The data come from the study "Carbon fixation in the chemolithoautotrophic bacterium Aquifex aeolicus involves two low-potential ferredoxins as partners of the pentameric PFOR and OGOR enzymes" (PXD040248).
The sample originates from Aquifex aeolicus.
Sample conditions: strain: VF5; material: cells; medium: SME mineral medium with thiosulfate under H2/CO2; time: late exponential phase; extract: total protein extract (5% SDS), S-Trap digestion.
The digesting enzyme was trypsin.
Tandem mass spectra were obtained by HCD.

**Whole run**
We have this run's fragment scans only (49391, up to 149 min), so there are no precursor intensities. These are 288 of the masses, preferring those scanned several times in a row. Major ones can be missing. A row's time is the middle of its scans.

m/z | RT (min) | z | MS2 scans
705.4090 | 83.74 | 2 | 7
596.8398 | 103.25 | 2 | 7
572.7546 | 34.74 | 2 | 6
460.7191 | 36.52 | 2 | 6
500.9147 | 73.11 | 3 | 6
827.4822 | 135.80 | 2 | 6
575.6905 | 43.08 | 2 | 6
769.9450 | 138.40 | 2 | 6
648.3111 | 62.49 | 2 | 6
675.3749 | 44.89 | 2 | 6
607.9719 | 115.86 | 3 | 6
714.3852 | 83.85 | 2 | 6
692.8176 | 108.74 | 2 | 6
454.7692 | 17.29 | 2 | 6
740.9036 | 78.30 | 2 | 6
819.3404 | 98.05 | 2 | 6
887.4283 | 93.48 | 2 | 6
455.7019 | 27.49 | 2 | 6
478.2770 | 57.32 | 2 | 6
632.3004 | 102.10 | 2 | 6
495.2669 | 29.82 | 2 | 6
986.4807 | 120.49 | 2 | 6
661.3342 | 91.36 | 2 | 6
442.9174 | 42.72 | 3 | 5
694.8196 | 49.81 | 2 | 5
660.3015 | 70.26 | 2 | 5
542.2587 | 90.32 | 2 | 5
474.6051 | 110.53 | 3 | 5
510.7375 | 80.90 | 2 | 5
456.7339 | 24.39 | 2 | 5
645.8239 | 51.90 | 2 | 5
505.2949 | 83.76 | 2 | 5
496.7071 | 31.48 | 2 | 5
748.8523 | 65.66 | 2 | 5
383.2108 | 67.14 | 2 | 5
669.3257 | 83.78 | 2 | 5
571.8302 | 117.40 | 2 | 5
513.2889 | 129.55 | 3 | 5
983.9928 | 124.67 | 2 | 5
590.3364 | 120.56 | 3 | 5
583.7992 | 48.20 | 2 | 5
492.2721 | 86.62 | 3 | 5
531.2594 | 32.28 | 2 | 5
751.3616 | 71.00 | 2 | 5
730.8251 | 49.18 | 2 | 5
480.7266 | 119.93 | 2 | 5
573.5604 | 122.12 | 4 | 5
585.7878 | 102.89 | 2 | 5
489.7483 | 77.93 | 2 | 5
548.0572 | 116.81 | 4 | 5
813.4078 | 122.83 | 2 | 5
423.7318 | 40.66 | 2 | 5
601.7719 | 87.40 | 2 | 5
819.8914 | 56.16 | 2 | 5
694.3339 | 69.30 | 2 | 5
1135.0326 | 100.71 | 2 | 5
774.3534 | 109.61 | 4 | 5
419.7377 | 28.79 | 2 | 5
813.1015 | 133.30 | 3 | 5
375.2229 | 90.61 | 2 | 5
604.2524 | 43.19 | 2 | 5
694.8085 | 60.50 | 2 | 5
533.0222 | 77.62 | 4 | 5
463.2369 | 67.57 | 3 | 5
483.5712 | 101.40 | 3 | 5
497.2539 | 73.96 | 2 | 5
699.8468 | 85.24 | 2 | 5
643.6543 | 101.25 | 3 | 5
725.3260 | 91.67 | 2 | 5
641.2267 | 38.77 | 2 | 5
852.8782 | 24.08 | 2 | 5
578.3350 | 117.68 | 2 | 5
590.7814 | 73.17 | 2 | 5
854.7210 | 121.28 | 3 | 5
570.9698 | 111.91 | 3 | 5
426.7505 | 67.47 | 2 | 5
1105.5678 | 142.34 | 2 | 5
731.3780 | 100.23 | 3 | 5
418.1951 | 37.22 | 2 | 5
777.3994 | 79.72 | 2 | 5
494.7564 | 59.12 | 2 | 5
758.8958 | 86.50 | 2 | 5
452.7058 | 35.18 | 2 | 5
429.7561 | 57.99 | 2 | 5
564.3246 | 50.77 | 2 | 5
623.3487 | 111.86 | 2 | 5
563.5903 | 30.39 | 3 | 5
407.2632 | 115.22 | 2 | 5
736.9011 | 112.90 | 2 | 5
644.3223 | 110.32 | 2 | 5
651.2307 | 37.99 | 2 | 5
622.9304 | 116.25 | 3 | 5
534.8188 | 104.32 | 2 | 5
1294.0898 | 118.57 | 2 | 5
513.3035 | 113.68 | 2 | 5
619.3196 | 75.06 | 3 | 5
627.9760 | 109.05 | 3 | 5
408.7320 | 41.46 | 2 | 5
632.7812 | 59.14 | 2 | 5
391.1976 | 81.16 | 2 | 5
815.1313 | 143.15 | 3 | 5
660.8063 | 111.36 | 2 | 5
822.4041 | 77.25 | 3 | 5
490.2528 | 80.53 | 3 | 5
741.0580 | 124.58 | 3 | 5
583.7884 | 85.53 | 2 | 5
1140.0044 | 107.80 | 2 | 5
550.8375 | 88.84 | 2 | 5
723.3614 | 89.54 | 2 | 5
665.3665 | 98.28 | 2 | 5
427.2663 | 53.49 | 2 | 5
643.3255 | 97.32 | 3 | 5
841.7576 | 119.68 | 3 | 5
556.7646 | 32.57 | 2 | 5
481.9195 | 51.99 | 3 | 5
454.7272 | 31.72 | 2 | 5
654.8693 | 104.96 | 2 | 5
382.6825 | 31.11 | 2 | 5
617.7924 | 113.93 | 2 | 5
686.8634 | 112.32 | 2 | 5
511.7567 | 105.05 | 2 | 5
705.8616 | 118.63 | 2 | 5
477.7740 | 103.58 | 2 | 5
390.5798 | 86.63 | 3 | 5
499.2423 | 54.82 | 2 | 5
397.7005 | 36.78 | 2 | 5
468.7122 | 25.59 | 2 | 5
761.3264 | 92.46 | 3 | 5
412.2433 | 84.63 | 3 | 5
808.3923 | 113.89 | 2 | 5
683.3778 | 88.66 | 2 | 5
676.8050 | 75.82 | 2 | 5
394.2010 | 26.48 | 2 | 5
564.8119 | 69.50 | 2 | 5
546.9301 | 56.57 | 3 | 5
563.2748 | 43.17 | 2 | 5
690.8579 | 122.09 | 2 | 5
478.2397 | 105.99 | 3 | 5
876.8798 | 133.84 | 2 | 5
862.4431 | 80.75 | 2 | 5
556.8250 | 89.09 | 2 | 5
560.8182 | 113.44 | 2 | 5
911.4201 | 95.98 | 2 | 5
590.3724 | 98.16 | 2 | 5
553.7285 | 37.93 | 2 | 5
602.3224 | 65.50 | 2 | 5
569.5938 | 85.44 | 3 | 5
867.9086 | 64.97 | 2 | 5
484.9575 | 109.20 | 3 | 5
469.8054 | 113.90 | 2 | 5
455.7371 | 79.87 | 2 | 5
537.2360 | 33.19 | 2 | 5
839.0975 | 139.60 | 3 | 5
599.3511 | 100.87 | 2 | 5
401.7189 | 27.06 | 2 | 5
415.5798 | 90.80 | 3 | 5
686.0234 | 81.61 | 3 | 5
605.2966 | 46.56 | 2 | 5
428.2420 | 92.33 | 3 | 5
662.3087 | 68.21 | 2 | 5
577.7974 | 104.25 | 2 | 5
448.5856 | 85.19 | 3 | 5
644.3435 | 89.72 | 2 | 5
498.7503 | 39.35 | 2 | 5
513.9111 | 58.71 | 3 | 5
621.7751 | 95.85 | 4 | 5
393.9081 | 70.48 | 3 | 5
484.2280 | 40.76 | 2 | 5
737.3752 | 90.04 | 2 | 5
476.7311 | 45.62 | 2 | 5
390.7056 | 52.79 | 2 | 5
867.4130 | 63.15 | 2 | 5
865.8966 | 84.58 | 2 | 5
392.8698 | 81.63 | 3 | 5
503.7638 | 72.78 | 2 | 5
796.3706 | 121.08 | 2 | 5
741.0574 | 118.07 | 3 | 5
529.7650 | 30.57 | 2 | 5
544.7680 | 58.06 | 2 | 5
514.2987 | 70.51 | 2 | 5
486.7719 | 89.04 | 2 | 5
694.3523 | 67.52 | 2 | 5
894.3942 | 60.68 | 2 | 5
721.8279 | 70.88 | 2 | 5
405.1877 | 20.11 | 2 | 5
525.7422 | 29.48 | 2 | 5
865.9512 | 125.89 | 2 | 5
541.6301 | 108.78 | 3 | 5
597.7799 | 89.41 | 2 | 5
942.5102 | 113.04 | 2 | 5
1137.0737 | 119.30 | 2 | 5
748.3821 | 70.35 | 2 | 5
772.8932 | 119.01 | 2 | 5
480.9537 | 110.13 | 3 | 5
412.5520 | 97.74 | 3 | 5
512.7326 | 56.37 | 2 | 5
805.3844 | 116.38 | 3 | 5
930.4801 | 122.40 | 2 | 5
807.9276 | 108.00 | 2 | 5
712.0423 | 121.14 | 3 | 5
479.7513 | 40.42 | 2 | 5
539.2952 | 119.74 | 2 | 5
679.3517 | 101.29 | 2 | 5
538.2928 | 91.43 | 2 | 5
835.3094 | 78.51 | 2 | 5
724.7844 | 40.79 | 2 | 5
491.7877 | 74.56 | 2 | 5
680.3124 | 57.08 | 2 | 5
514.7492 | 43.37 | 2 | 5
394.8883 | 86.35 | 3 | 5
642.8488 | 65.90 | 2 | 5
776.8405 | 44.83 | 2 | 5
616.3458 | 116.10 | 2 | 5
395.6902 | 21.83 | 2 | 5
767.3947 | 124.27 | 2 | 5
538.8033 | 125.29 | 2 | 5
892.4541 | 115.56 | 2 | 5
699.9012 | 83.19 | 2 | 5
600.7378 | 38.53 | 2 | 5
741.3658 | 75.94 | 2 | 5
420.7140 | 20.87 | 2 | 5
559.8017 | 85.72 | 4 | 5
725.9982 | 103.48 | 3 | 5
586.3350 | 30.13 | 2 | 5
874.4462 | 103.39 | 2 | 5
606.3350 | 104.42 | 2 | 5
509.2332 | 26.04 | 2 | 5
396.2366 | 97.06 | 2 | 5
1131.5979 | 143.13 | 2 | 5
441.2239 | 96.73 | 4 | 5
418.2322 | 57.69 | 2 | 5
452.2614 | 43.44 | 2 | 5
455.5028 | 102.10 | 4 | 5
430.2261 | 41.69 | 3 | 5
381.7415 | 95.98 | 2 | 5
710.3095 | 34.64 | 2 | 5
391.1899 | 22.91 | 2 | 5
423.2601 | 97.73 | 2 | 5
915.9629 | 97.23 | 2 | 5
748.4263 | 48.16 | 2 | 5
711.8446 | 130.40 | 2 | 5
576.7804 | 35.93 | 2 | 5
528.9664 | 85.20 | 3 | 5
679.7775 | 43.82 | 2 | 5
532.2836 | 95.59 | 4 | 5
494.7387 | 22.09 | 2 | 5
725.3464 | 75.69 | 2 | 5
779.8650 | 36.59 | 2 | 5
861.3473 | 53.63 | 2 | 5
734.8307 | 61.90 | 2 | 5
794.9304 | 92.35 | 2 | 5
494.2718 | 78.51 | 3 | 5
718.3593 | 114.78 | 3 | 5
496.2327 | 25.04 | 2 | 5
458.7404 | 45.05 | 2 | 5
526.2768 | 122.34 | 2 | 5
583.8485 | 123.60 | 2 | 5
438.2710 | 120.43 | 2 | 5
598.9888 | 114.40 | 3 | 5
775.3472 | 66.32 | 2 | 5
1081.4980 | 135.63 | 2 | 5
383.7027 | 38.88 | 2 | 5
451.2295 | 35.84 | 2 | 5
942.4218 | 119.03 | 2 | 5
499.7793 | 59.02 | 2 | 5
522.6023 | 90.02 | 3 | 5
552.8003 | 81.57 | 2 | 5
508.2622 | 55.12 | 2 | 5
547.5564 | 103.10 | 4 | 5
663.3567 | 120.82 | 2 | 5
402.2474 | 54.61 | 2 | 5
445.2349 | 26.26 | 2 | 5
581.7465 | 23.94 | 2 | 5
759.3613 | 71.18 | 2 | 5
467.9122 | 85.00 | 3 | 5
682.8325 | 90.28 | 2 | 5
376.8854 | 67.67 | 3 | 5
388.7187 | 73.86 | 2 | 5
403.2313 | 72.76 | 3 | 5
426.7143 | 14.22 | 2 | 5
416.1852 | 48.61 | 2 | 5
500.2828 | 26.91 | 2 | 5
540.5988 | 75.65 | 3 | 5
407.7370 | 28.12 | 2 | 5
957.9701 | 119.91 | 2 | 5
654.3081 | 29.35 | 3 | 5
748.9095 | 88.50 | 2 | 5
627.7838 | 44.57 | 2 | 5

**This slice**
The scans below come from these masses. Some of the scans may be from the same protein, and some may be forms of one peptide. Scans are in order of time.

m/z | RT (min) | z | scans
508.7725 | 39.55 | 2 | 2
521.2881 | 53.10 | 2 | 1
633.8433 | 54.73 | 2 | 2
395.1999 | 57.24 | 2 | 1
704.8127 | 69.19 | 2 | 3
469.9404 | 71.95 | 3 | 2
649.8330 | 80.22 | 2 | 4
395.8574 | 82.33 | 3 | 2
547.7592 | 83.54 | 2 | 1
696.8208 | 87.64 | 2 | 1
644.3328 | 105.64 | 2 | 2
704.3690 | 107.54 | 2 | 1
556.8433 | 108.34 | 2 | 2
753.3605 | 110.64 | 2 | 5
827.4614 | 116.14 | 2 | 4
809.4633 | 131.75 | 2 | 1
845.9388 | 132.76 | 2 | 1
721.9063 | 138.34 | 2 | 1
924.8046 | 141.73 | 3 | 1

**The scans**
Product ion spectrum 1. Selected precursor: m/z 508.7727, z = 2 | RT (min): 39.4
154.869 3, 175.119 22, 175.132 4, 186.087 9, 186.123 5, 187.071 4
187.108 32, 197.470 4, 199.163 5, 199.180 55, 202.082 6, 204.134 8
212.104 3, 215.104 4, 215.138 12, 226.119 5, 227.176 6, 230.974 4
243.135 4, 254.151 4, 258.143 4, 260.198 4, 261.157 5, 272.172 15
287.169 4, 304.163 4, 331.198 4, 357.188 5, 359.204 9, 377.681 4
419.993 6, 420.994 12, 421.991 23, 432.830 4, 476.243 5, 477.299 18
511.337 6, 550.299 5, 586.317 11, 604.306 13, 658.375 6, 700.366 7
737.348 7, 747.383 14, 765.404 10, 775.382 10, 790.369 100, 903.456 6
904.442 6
Peptide matches: {"LIGEQTAER": "99%"}
Fragment annotation:
y7: 790.369
a2: 199.180
y1: 175.119
y5: 604.306
y8: 903.456
b2: 227.176
y3-H2O: 357.188
y4: 476.243
internal GE: 187.071
y2: 304.163

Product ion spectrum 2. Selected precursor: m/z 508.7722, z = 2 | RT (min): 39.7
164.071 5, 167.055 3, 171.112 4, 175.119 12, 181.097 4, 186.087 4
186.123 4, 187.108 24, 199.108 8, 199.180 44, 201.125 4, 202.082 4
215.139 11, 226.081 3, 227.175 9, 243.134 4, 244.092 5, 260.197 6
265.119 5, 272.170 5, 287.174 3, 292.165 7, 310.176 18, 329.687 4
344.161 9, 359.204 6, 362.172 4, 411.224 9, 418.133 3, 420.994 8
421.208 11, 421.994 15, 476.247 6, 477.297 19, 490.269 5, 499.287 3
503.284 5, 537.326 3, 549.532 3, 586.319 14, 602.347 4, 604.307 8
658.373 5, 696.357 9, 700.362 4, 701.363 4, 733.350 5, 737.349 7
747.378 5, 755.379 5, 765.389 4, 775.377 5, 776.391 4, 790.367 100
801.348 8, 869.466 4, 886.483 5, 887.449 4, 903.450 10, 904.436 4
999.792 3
Same precursor as scan 1 and at about the same time. The peaks in common include scan 1's b2, y1, y4, y5, y7 and y8.
Peptide matches: {"LIGEQTAER": "99%"}
Fragment annotation:
y7: 790.367
a2: 199.180
y1: 175.119
y8: 903.450
b7-NH3: 696.357
b2: 227.175
y5: 604.307
y4: 476.247
y6: 733.350

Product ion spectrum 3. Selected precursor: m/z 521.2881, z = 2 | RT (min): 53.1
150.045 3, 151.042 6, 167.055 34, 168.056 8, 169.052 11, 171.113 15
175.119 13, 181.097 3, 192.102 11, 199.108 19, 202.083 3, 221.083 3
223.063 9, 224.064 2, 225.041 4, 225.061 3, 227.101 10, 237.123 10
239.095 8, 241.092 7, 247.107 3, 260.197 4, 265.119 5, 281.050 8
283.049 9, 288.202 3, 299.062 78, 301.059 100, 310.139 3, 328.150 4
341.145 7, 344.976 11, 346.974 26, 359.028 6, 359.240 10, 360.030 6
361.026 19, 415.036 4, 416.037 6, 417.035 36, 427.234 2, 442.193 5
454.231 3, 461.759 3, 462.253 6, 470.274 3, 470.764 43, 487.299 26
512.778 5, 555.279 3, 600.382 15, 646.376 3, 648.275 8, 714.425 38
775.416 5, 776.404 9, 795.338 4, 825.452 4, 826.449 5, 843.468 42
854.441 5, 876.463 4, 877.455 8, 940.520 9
Peptide matches: {"TPENIQAIR": "99%"}
Fragment annotation:
y8^2: 470.764
y7: 843.468
y6: 714.425
y4: 487.299
b2: 199.108
y5: 600.382
a2: 171.113
y1: 175.119
y3: 359.240
y8: 940.520
internal PEN: 341.145
y8-NH3^2: 462.253
y7-NH3: 826.449
b4: 442.193
precursor-NH3^2: 512.778
b3: 328.150
y7-H2O: 825.452
b3-H2O: 310.139
internal PENI: 454.231
y8-H2O^2: 461.759
y2: 288.202
y4-NH3: 470.274
b2-H2O: 181.097
b5: 555.279

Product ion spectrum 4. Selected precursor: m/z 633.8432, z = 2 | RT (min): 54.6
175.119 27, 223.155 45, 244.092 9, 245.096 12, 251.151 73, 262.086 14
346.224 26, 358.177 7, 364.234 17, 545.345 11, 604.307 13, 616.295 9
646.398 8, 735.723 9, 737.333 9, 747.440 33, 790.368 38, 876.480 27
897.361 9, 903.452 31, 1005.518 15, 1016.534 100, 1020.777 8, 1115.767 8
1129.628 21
Compared with scan 1, this peptide measures about 250.14 Da heavier. Shared peaks include scan 1's y1, y5, y7 and y8.
Peptide matches: {"HLLIGEQTAER": "99%"}
Fragment annotation:
y9: 1016.534
b2: 251.151
a2: 223.155
y7: 790.368
y8: 903.452
y1: 175.119
b3-H2O: 346.224
y10: 1129.628
b3: 364.234
y5: 604.307

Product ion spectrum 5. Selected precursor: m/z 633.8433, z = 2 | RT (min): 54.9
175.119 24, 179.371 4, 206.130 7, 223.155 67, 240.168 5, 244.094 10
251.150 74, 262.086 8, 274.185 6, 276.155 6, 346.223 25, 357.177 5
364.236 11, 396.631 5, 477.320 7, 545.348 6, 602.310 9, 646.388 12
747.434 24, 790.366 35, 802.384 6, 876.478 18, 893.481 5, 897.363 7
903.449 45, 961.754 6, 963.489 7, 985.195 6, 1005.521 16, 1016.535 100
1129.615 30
Same precursor as scan 4 and at about the same time. Shared peaks include scan 4's b2, b3, y1, y7, y8, y9 and y10.
Peptide matches: {"HLLIGEQTAER": "99%"}
Fragment annotation:
y9: 1016.535
b2: 251.150
a2: 223.155
y8: 903.449
y7: 790.366
y10: 1129.615
b3-H2O: 346.223
y1: 175.119
b3: 364.236
b4: 477.320

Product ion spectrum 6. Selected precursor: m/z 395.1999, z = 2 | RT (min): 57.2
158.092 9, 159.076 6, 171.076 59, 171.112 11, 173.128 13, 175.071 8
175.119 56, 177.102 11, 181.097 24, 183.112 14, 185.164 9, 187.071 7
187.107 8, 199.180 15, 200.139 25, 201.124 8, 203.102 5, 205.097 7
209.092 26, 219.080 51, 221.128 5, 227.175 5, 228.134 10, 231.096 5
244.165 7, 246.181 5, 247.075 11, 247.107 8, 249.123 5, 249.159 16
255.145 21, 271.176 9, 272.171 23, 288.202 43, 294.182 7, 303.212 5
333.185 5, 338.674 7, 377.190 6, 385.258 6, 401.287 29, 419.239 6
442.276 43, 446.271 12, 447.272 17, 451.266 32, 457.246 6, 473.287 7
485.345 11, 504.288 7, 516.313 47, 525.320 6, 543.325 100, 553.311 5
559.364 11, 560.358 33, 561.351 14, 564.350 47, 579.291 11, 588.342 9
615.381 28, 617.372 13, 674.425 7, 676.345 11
Peptide matches: {"DMTGLPR": "98%"}
Fragment annotation:
y5: 543.325
y1: 175.119
a2: 219.080
y4: 442.276
y2: 272.171
y2-NH3: 255.145
b2: 247.075
y1-NH3: 158.092
y5-H2O: 525.320
y3: 385.258

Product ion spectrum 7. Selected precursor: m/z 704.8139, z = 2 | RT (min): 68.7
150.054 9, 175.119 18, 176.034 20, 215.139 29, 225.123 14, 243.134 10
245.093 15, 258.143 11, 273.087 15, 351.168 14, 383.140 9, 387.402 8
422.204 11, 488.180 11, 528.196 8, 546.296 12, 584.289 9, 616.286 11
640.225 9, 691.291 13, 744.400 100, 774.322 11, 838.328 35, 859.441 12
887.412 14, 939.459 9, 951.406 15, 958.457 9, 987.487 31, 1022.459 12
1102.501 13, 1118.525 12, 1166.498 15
Peptide matches: {"ELGSAIM[+15.9949]EEEER": "99%"}
Fragment annotation:
y6: 838.328
a2: 215.139
y1: 175.119
y7: 951.406
y10: 1166.498
b2-H2O: 225.123
y7-CH4SO: 887.412
y10-CH4SO: 1102.501
y5: 691.291
y6-CH4SO: 774.322
internal LGS: 258.143
b2: 243.134

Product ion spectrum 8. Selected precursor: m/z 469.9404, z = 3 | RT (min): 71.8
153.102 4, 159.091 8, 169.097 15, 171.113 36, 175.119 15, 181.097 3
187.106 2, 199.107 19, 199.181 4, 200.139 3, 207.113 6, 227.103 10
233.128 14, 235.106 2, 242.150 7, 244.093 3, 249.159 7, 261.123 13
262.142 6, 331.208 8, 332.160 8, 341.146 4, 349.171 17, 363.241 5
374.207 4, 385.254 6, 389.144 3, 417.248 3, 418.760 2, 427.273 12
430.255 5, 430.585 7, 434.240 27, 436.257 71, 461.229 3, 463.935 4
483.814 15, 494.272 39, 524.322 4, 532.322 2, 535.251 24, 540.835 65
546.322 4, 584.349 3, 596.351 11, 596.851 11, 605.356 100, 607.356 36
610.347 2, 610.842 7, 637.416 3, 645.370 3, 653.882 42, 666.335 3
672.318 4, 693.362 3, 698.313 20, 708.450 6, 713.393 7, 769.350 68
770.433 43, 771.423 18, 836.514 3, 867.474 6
Relative to scan 3, the neutral mass is about 366.24 Da heavier. Shared peaks include scan 3's b2 and y1. Shifted by that mass, divided by the ion's charge: scan 3's y8^2 to 653.882 (y11^2 here).
Peptide matches: {"TPENIQAIRPLR": "99%"}
Fragment annotation:
y10^2: 605.356
y11^3: 436.257
y9^2: 540.835
y11^2: 653.882
a2: 171.113
b2: 199.107
y1: 175.119
y8^2: 483.814
y7^2: 427.273
y10-H2O^2 iso1: 596.851
y10-H2O^2: 596.351
internal PE: 227.103
internal IQ: 242.150
y6-NH3: 708.450
y3: 385.254
y6^2: 363.241
precursor-H2O^3: 463.935
internal PEN: 341.146
y7-NH3: 836.514
y11-NH3^2: 645.370
b2-H2O: 181.097
internal EN: 244.093
y5-NH3: 637.416
y9-NH3^2: 532.322
y7-NH3^2: 418.760

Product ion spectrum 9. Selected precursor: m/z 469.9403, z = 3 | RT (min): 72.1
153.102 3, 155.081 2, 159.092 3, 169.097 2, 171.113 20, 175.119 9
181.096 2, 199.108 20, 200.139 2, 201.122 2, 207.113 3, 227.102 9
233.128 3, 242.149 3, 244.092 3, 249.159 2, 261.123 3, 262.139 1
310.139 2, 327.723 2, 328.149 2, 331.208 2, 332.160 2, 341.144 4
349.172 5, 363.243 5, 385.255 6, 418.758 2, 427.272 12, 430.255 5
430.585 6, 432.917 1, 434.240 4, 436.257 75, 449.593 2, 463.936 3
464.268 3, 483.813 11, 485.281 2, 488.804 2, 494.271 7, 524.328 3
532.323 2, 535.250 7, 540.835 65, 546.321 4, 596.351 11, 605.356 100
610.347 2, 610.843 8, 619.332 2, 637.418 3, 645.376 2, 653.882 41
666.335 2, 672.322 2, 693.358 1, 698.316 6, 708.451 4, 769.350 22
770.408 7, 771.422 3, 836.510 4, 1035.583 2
The same precursor as scan 8 and at about the same time. Recurring here: scan 8's y3, y6^2, y7^2, y8^2, y9^2, y10^2, y11^2 and y11^3.
Peptide matches: {"TPENIQAIRPLR": "99%"}
Fragment annotation:
y10^2: 605.356
y11^3: 436.257
y9^2: 540.835
y11^2: 653.882
a2: 171.113
b2: 199.108
y7^2: 427.272
y10-H2O^2: 596.351
y8^2: 483.813
internal PE: 227.102
y1: 175.119
y3: 385.255
y6^2: 363.243
y6-NH3: 708.451
internal PEN: 341.144
y7-NH3: 836.510
precursor-NH3^3: 464.268
y5-NH3: 637.418
internal IQ: 242.149
internal EN: 244.092
y4-NH3: 524.328
precursor-H2O^3: 463.936
y9-NH3^2: 532.323
y11-NH3^2: 645.376
y7-NH3^2: 418.758
b2-H2O: 181.096
y5^2: 327.723
b3: 328.149
b3-H2O: 310.139

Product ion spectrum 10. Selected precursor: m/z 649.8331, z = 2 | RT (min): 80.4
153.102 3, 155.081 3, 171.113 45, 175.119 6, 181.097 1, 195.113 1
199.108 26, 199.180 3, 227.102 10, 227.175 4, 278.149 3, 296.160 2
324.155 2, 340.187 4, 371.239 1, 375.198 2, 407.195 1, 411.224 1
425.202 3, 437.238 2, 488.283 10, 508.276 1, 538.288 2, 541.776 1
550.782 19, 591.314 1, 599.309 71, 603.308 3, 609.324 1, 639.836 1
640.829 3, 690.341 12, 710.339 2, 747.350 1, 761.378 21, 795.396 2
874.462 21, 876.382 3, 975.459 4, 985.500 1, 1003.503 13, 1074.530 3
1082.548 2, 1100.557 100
Peptide matches: {"TPPELASDIAER": "99%"}
Fragment annotation:
y10: 1100.557
y11^2: 599.309
a2: 171.113
b2: 199.108
y7: 761.378
y8: 874.462
y10^2: 550.782
y9: 1003.503
y6: 690.341
internal PE: 227.102
y4: 488.283
y1: 175.119
internal PEL: 340.187
b4: 425.202
b3-H2O: 278.149
precursor-H2O^2: 640.829
y5: 603.308
y3: 375.198
b3: 296.160
internal PPE: 324.155
b5: 538.288
y10-H2O: 1082.548
internal PPEL: 437.238
internal PELA: 411.224
y9-H2O: 985.500
y10-H2O^2: 541.776
b2-H2O: 181.097
b6: 609.324
internal PP: 195.113
internal PPELA: 508.276
b4-H2O: 407.195
b6-H2O: 591.314

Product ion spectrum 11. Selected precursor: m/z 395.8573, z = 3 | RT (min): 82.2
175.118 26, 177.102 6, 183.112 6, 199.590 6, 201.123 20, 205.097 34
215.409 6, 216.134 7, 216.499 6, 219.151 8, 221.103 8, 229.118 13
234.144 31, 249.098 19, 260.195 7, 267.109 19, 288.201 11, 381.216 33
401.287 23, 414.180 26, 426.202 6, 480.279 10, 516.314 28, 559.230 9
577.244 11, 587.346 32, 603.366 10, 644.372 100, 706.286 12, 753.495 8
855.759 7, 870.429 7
Peptide matches: {"EHFYEVFSK": "99%"}
Fragment annotation:
y3: 381.216
y2: 234.144
b3: 414.180
b2-H2O: 249.098
b2: 267.109
b5: 706.286
b4: 577.244
y4: 480.279
b4-H2O: 559.230
y2-H2O: 216.134

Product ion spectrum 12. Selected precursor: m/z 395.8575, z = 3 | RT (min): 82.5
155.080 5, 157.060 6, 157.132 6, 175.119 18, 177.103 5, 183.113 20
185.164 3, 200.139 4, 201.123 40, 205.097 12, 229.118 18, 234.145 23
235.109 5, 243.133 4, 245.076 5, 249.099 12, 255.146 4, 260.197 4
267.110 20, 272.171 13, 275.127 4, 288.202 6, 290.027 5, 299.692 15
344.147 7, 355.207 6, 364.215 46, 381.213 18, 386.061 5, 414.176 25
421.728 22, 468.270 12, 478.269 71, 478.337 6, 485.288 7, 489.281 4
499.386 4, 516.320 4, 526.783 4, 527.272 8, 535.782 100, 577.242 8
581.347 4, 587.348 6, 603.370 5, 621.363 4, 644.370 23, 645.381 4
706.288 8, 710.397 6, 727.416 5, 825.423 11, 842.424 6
The same precursor as scan 11 and at about the same time. Recurring here: scan 11's b2, b3, b4, b5, y2 and y3.
Peptide matches: {"EHFYEVFSK": "99%"}
Fragment annotation:
b3: 414.176
y2: 234.145
b2: 267.110
y3: 381.213
b2-H2O: 249.099
b4: 577.242
b5: 706.288

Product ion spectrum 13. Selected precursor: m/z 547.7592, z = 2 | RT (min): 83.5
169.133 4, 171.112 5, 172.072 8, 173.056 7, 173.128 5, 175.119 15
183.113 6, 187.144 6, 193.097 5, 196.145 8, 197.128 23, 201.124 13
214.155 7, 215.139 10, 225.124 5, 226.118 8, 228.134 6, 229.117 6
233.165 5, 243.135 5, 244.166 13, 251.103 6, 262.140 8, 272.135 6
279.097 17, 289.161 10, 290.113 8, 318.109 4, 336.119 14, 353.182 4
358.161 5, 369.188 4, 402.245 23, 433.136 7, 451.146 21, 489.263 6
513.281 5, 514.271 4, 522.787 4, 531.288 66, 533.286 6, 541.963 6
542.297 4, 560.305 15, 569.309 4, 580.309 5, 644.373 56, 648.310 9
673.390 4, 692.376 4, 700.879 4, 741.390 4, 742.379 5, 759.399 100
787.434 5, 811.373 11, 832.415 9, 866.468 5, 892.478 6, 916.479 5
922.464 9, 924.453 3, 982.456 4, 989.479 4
Peptide matches: {"DGYDIELNR": "99%"}
Fragment annotation:
y6: 759.399
y4: 531.288
y5: 644.373
y3: 402.245
b4: 451.146
internal YD: 279.097
y1: 175.119
b3: 336.119
internal DI-CO: 201.124
internal IE-CO: 215.139
y2: 289.161
y7: 922.464
b2: 173.056
b4-H2O: 433.136
internal DI: 229.117
y2-NH3: 272.135
internal YD-CO: 251.103
internal LN: 228.134
y6-NH3: 742.379
internal DIE: 358.161
y4-H2O: 513.281
internal IE: 243.135
internal IE-H2O: 225.124
b3-H2O: 318.109
y6-H2O: 741.390

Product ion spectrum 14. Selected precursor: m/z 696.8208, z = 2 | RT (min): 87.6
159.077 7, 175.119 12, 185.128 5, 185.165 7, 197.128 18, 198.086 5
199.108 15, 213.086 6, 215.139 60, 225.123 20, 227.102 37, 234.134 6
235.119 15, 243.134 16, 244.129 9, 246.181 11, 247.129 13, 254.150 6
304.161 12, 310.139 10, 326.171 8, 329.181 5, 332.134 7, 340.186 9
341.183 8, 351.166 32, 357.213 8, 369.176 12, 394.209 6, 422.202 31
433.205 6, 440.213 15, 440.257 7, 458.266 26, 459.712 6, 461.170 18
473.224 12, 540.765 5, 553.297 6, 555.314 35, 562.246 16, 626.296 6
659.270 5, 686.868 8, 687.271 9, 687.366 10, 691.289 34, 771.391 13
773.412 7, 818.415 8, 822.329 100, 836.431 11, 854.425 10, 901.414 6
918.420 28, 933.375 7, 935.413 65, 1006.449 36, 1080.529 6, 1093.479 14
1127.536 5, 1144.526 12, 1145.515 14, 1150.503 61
Against scan 7, this peptide measures about 15.99 Da lighter. The peaks in common include scan 7's b2, y1 and y5. Moved by the same mass: that scan's y6 to 822.329, y7 to 935.413, y10 to 1150.503.
Peptide matches: {"ELGSAIMEEEER": "99%"}
Fragment annotation:
y6: 822.329
y7: 935.413
y10: 1150.503
a2: 215.139
y8: 1006.449
y5: 691.289
b2-H2O: 225.123
b2: 243.134
y4: 562.246
b5-H2O: 440.213
y9: 1093.479
y2: 304.161
b4-H2O: 369.176
y1: 175.119
internal SA: 159.077
y3: 433.205
b6-H2O: 553.297
internal LGSA: 329.181
internal AI: 185.128

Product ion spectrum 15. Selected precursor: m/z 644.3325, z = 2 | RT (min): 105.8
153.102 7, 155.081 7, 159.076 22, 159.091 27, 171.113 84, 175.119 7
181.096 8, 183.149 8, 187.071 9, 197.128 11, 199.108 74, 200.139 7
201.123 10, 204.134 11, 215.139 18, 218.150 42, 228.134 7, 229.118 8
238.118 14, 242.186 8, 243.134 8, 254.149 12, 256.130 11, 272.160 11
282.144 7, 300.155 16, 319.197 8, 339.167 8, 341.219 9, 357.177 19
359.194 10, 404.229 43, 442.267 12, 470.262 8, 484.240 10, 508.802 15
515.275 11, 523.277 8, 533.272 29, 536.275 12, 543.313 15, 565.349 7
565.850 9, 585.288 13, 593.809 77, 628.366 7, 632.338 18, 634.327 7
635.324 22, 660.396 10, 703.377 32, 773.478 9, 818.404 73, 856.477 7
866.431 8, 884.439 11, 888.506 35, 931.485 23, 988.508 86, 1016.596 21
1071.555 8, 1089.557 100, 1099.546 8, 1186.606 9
Peptide matches: {"TPTGLDAVEWAK": "99%"}
Fragment annotation:
y10: 1089.557
y9: 988.508
a2: 171.113
y11^2: 593.809
b2: 199.108
y7: 818.404
y3: 404.229
y2: 218.150
y6: 703.377
y4: 533.272
immonium W: 159.091
y8: 931.485
precursor-H2O^2: 635.324
b4: 357.177
y5: 632.338
b3: 300.155
internal PTG-H2O: 238.118
b6: 585.288
y10-H2O^2: 536.275
a5: 442.267
a3: 272.160
internal PTG: 256.130
b9: 884.439
internal PTGLD: 484.240
y2-NH3: 201.123
y11: 1186.606
internal DA: 187.071
b4-H2O: 339.167
internal LD: 229.118
b5: 470.262
b9-H2O: 866.431
y10-H2O: 1071.555
b2-H2O: 181.096
y2-H2O: 200.139
b3-H2O: 282.144
Looks chimeric with: SALKDIVELTAK (2+), giving b2 159.076, y3 319.197, b6 628.366, y6 660.396, y7 773.478, b8 856.477, y8 888.506, y9 1016.596

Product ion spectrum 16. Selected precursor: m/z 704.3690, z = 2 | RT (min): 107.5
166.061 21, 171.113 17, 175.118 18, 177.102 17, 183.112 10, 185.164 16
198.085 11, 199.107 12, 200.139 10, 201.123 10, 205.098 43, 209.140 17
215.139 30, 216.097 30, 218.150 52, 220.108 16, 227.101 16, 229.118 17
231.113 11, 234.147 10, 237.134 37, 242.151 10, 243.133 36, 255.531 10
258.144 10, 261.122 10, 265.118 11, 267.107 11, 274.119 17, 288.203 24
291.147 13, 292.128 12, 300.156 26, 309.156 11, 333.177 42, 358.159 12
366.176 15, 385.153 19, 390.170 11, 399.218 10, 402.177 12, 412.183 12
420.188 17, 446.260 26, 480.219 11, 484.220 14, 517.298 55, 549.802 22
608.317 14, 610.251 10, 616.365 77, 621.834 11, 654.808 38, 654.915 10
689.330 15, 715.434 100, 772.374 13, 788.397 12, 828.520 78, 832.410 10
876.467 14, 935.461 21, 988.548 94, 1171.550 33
Peptide matches: {"FGSQC[+57.0215]IVVAIDAK": "99%"}
Fragment annotation:
y7: 715.434
y9: 988.548
y8: 828.520
y6: 616.365
y5: 517.298
y2: 218.150
b2: 205.098
y3: 333.177
internal SQ: 216.097
y4: 446.260
internal AID: 300.156
y10-H2O^2: 549.802
internal ID: 229.118
b3-H2O: 274.119
b4: 420.188
a2: 177.102
internal VA: 171.113
b4-H2O: 402.177
b3: 292.128
y12-H2O^2: 621.834
internal SQ-H2O: 198.085
y2-NH3: 201.123
y2-H2O: 200.139

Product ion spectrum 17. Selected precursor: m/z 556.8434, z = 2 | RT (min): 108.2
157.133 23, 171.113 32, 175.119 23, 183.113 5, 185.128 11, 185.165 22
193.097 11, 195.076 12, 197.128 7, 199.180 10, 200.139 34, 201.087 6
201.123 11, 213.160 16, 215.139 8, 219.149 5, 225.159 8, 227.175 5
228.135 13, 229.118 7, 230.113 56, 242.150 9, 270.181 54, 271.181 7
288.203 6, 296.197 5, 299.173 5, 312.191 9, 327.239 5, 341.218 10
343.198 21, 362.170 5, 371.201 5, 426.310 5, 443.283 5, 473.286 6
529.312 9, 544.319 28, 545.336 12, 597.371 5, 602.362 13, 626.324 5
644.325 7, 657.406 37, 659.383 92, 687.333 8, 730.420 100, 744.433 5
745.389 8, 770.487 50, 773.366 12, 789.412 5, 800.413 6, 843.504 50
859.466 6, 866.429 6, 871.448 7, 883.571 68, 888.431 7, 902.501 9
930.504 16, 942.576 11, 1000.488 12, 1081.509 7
Peptide matches: {"GIVLAGGGSLLR": "99%"}
Fragment annotation:
y8: 730.420
y7: 659.383
b3: 270.181
y9: 843.504
b2: 171.113
y1: 175.119
y6: 602.362
y5: 545.336
y10: 942.576
internal VLAG: 341.218
internal LAG: 242.150
y2: 288.203
internal LAGG: 299.173

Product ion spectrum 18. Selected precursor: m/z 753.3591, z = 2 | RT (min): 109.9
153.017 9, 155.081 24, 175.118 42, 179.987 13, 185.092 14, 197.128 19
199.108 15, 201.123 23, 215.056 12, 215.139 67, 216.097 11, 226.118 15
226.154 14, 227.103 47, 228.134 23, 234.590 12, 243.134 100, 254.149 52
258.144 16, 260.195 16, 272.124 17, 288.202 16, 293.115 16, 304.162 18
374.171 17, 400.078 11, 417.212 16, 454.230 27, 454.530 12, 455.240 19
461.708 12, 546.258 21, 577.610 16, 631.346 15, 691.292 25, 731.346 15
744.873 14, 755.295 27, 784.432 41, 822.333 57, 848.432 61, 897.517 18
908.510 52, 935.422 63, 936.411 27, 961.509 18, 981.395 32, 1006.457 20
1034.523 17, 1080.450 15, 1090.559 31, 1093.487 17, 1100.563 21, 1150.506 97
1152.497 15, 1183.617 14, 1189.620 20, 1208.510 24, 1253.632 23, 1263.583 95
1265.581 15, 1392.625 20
Relative to scan 14, this peptide measures about 113.08 Da heavier. The peaks in common include that scan's y1, y2, y5, y6, y7, y8, y9 and y10.
Peptide matches: {"IELGSAIMEEEER": "99%"}
Fragment annotation:
b2: 243.134
y10: 1150.506
y11: 1263.583
a2: 215.139
y7: 935.422
y6: 822.333
y1: 175.118
y5: 691.292
y8: 1006.457
y12: 1392.625
y2: 304.162
y9: 1093.487
internal LGS: 258.144
internal GSA: 216.097

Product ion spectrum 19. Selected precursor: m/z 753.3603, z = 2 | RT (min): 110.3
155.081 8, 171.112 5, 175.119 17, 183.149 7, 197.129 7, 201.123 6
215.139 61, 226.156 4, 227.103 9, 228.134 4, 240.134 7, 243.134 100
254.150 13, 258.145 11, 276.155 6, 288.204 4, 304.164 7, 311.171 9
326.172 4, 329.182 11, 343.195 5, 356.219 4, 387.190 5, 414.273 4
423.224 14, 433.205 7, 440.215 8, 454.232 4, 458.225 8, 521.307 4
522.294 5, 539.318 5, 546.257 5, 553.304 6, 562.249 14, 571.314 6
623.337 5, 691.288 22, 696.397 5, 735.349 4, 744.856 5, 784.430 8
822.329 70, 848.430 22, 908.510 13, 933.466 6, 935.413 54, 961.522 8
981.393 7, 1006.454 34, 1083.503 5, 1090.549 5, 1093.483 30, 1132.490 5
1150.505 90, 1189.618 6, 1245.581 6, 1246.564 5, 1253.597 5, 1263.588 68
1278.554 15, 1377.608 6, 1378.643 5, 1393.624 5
Same precursor as scan 18 and at about the same time. Recurring here: that scan's y2, y5, y6, y7, y8, y9, y10 and y11.
Peptide matches: {"IELGSAIMEEEER": "99%"}
Fragment annotation:
b2: 243.134
y10: 1150.505
y6: 822.329
y11: 1263.588
a2: 215.139
y7: 935.413
y8: 1006.454
y9: 1093.483
y5: 691.288
y1: 175.119
y4: 562.249
internal LGS: 258.145
internal LGSA: 329.182
y2: 304.164
internal LGS-H2O: 240.134
y3: 433.205
y11-H2O: 1245.581
b6: 571.314
b6-H2O: 553.304
precursor-NH3^2: 744.856
y11-NH3: 1246.564
internal ELGS: 387.190
internal LG: 171.112
y10-H2O: 1132.490
b3: 356.219
Looks chimeric with: KVDDDFYTVFEK (2+), giving y2 276.155, b3 343.195, y3 423.224, b4 458.225, y4 522.294, y5 623.337, y7 933.466, b9 1083.503, y10 1278.554

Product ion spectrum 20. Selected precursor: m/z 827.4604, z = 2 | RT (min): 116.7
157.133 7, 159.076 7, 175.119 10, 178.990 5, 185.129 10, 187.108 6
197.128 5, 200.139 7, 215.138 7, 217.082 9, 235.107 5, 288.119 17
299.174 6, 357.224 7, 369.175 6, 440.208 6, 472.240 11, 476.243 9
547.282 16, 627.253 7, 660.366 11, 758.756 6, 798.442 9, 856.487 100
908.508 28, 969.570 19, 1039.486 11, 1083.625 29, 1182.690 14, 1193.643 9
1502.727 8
Peptide matches: {"AISEAVNIPVIASGGAGK": "90%"}
Fragment annotation:
y10: 856.487
y12: 1083.625
y11: 969.570
internal SEA: 288.119
y7: 547.282
y13: 1182.690
b5: 472.240
y8: 660.366
b2: 185.129
b8: 798.442
internal SE: 217.082
y6: 476.243
a2: 157.133
internal AS: 159.076
y2-NH3: 187.108
internal PV: 197.128

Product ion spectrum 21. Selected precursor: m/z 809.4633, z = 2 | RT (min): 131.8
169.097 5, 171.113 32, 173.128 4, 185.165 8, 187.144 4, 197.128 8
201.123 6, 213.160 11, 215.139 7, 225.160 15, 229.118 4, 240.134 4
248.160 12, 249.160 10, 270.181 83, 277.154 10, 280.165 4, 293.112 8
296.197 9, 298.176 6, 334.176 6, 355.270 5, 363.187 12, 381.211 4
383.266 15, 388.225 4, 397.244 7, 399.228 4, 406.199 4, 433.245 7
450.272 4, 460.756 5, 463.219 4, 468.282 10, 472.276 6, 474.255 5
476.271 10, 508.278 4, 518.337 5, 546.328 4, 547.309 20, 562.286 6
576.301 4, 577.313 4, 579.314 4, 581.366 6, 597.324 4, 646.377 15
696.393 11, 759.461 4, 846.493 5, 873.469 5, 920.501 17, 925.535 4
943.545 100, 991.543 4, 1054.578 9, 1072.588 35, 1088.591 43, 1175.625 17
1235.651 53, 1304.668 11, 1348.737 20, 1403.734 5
Peptide matches: {"GIVLYEPSIVAIDTK": "90%"}
Fragment annotation:
y9: 943.545
b3: 270.181
y11: 1235.651
y10: 1072.588
b2: 171.113
y5: 547.309
y12: 1348.737
b4: 383.266
y6: 646.377
y3: 363.187
y2: 248.160
internal IV: 213.160
internal LY: 277.154
internal PSIVA: 468.282
internal LY-CO: 249.160
y4: 476.271
y10-H2O: 1054.578
internal YE: 293.112
internal IV-CO: 185.165
internal PSIV: 397.244
internal SI: 201.123
y9^2: 472.276
internal PSIVAI: 581.366
internal PSI: 298.176
y8: 846.493
a5: 518.337
a4: 355.270
internal ID: 229.118
internal LYE: 406.199
y9-H2O: 925.535
internal PSI-H2O: 280.165
internal SI-CO: 173.128
b5: 546.328
y7: 759.461

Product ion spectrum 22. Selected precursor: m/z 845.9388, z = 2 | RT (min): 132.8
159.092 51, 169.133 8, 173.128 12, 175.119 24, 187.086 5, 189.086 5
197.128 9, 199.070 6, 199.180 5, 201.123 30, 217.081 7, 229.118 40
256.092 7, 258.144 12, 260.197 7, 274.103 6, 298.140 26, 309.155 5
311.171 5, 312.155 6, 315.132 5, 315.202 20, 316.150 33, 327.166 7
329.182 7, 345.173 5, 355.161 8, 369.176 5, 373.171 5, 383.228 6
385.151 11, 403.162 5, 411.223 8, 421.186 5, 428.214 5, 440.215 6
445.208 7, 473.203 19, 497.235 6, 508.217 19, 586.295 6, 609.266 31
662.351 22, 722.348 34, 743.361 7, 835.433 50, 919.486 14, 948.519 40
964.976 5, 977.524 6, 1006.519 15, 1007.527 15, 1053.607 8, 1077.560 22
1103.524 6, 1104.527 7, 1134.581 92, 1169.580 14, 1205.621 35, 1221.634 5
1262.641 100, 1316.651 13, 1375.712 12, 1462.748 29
Peptide matches: {"VESLGAGEILLTSMDR": "99%"}
Fragment annotation:
y12: 1262.641
y10: 1134.581
y7: 835.433
y8: 948.519
b2: 229.118
y11: 1205.621
y6: 722.348
b3: 316.150
y5: 609.266
a2: 201.123
y14: 1462.748
b3-H2O: 298.140
y1: 175.119
y9: 1077.560
y4: 508.217
y13: 1375.712
internal SLG: 258.144
b4-H2O: 411.223
b8: 743.361
internal SLGA: 329.182
internal ES: 217.081
internal ES-H2O: 199.070
y3: 421.186
internal TS: 189.086
internal GAGE: 315.132

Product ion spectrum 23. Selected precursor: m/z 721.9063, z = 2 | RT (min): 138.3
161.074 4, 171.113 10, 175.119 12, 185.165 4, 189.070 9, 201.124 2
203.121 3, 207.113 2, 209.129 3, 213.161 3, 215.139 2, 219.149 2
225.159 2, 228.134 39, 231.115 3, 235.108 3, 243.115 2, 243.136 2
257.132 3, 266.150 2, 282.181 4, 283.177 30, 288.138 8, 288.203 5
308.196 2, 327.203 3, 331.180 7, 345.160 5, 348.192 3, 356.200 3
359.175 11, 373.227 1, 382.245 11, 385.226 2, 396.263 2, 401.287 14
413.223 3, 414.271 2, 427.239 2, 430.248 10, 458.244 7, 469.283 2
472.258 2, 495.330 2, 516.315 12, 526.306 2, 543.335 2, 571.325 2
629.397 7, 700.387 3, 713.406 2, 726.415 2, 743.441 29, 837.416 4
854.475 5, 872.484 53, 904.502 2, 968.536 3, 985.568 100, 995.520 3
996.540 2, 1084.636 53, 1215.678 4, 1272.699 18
Peptide matches: {"GLGMVLENIDLIR": "99%"}
Fragment annotation:
y8: 985.568
y9: 1084.636
y7: 872.484
b3: 228.134
y6: 743.441
y11: 1272.699
y3: 401.287
y1: 175.119
y4: 516.315
b4: 359.175
a5: 430.248
b2: 171.113
internal GM: 189.070
internal GMV: 288.138
y5: 629.397
a4: 331.180
b5: 458.244
y2: 288.203
y7-H2O: 854.475
y10: 1215.678
internal VL-CO: 185.165
internal GM-CO: 161.074
internal VL: 213.161
internal MV-CO: 203.121
internal MV: 231.115
y8-NH3: 968.536
internal LE: 243.136
a6: 543.335
y6-NH3: 726.415
internal LE-CO: 215.139
b6: 571.325

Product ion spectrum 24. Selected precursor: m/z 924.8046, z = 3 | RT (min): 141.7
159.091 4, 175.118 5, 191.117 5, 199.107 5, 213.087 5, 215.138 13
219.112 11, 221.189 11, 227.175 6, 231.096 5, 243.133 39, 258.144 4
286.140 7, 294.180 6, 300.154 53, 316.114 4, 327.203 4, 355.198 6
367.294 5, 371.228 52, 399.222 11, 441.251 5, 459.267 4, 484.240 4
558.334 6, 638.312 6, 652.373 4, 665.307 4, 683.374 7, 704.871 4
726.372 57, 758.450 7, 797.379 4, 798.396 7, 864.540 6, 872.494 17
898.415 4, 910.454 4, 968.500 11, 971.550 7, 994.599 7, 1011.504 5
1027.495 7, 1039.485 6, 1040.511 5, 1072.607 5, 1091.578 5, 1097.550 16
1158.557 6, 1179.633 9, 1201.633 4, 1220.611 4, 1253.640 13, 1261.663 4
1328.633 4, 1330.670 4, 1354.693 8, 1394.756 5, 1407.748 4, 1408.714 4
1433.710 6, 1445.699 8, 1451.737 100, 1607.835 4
Peptide matches: {"TETITNHMVTEALEETVNSIVNAVR picked at isotope +1": "90%"}
Fragment annotation:
y8: 872.494
y7: 758.450
b9: 1027.495
y9: 971.550
y5: 558.334
y1: 175.118
b2: 231.096
y10: 1072.607
b2-H2O: 213.087
b12: 1328.633
y4: 459.267
b7: 797.379
y11: 1201.633
y22^2: 1220.611
y12: 1330.670

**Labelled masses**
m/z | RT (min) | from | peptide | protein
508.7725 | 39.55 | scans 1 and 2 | LIGEQTAER | mreB
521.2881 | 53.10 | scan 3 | TPENIQAIR | mreB
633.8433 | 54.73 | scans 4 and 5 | HLLIGEQTAER | mreB
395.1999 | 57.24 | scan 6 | DMTGLPR | mreB
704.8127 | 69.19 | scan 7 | ELGSAIM[+15.9949]EEEER | mreB
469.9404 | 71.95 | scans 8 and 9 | TPENIQAIRPLR | mreB
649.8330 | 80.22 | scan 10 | TPPELASDIAER | mreB
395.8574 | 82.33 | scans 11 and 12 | EHFYEVFSK | hisF
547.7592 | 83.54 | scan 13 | DGYDIELNR | hisF
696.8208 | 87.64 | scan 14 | ELGSAIMEEEER | mreB
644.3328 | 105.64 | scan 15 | TPTGLDAVEWAK | hisF
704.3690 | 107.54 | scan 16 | FGSQC[+57.0215]IVVAIDAK | hisF
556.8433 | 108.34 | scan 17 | GIVLAGGGSLLR | mreB
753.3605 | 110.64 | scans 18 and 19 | IELGSAIMEEEER | mreB
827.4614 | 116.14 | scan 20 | AISEAVNIPVIASGGAGK | hisF
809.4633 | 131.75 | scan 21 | GIVLYEPSIVAIDTK | mreB
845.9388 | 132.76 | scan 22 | VESLGAGEILLTSMDR | hisF
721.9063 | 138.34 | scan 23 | GLGMVLENIDLIR | mreB
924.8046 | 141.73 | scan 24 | TETITNHMVTEALEETVNSIVNAVR picked at isotope +1 | mreB

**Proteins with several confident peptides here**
- Scans 1, 2, 3, 4, 5, 6, 7, 8, 9, 10, 14, 17, 18, 19, 21, 23 and 24: 12 peptides of Cell shape-determining protein MreB (mreB, O67013). These scans cover residues 31-45, 63-74, 204-214, 217-229, 237-268, 274-297 and 324-336 of its 341 residues.
- Scans 11, 12, 13, 15, 16, 20 and 22: 6 peptides of Imidazole glycerol phosphate synthase subunit HisF (hisF, O66567). These scans cover residues 120-132, 147-158, 160-175, 180-206 and 208-216 of its 253 residues.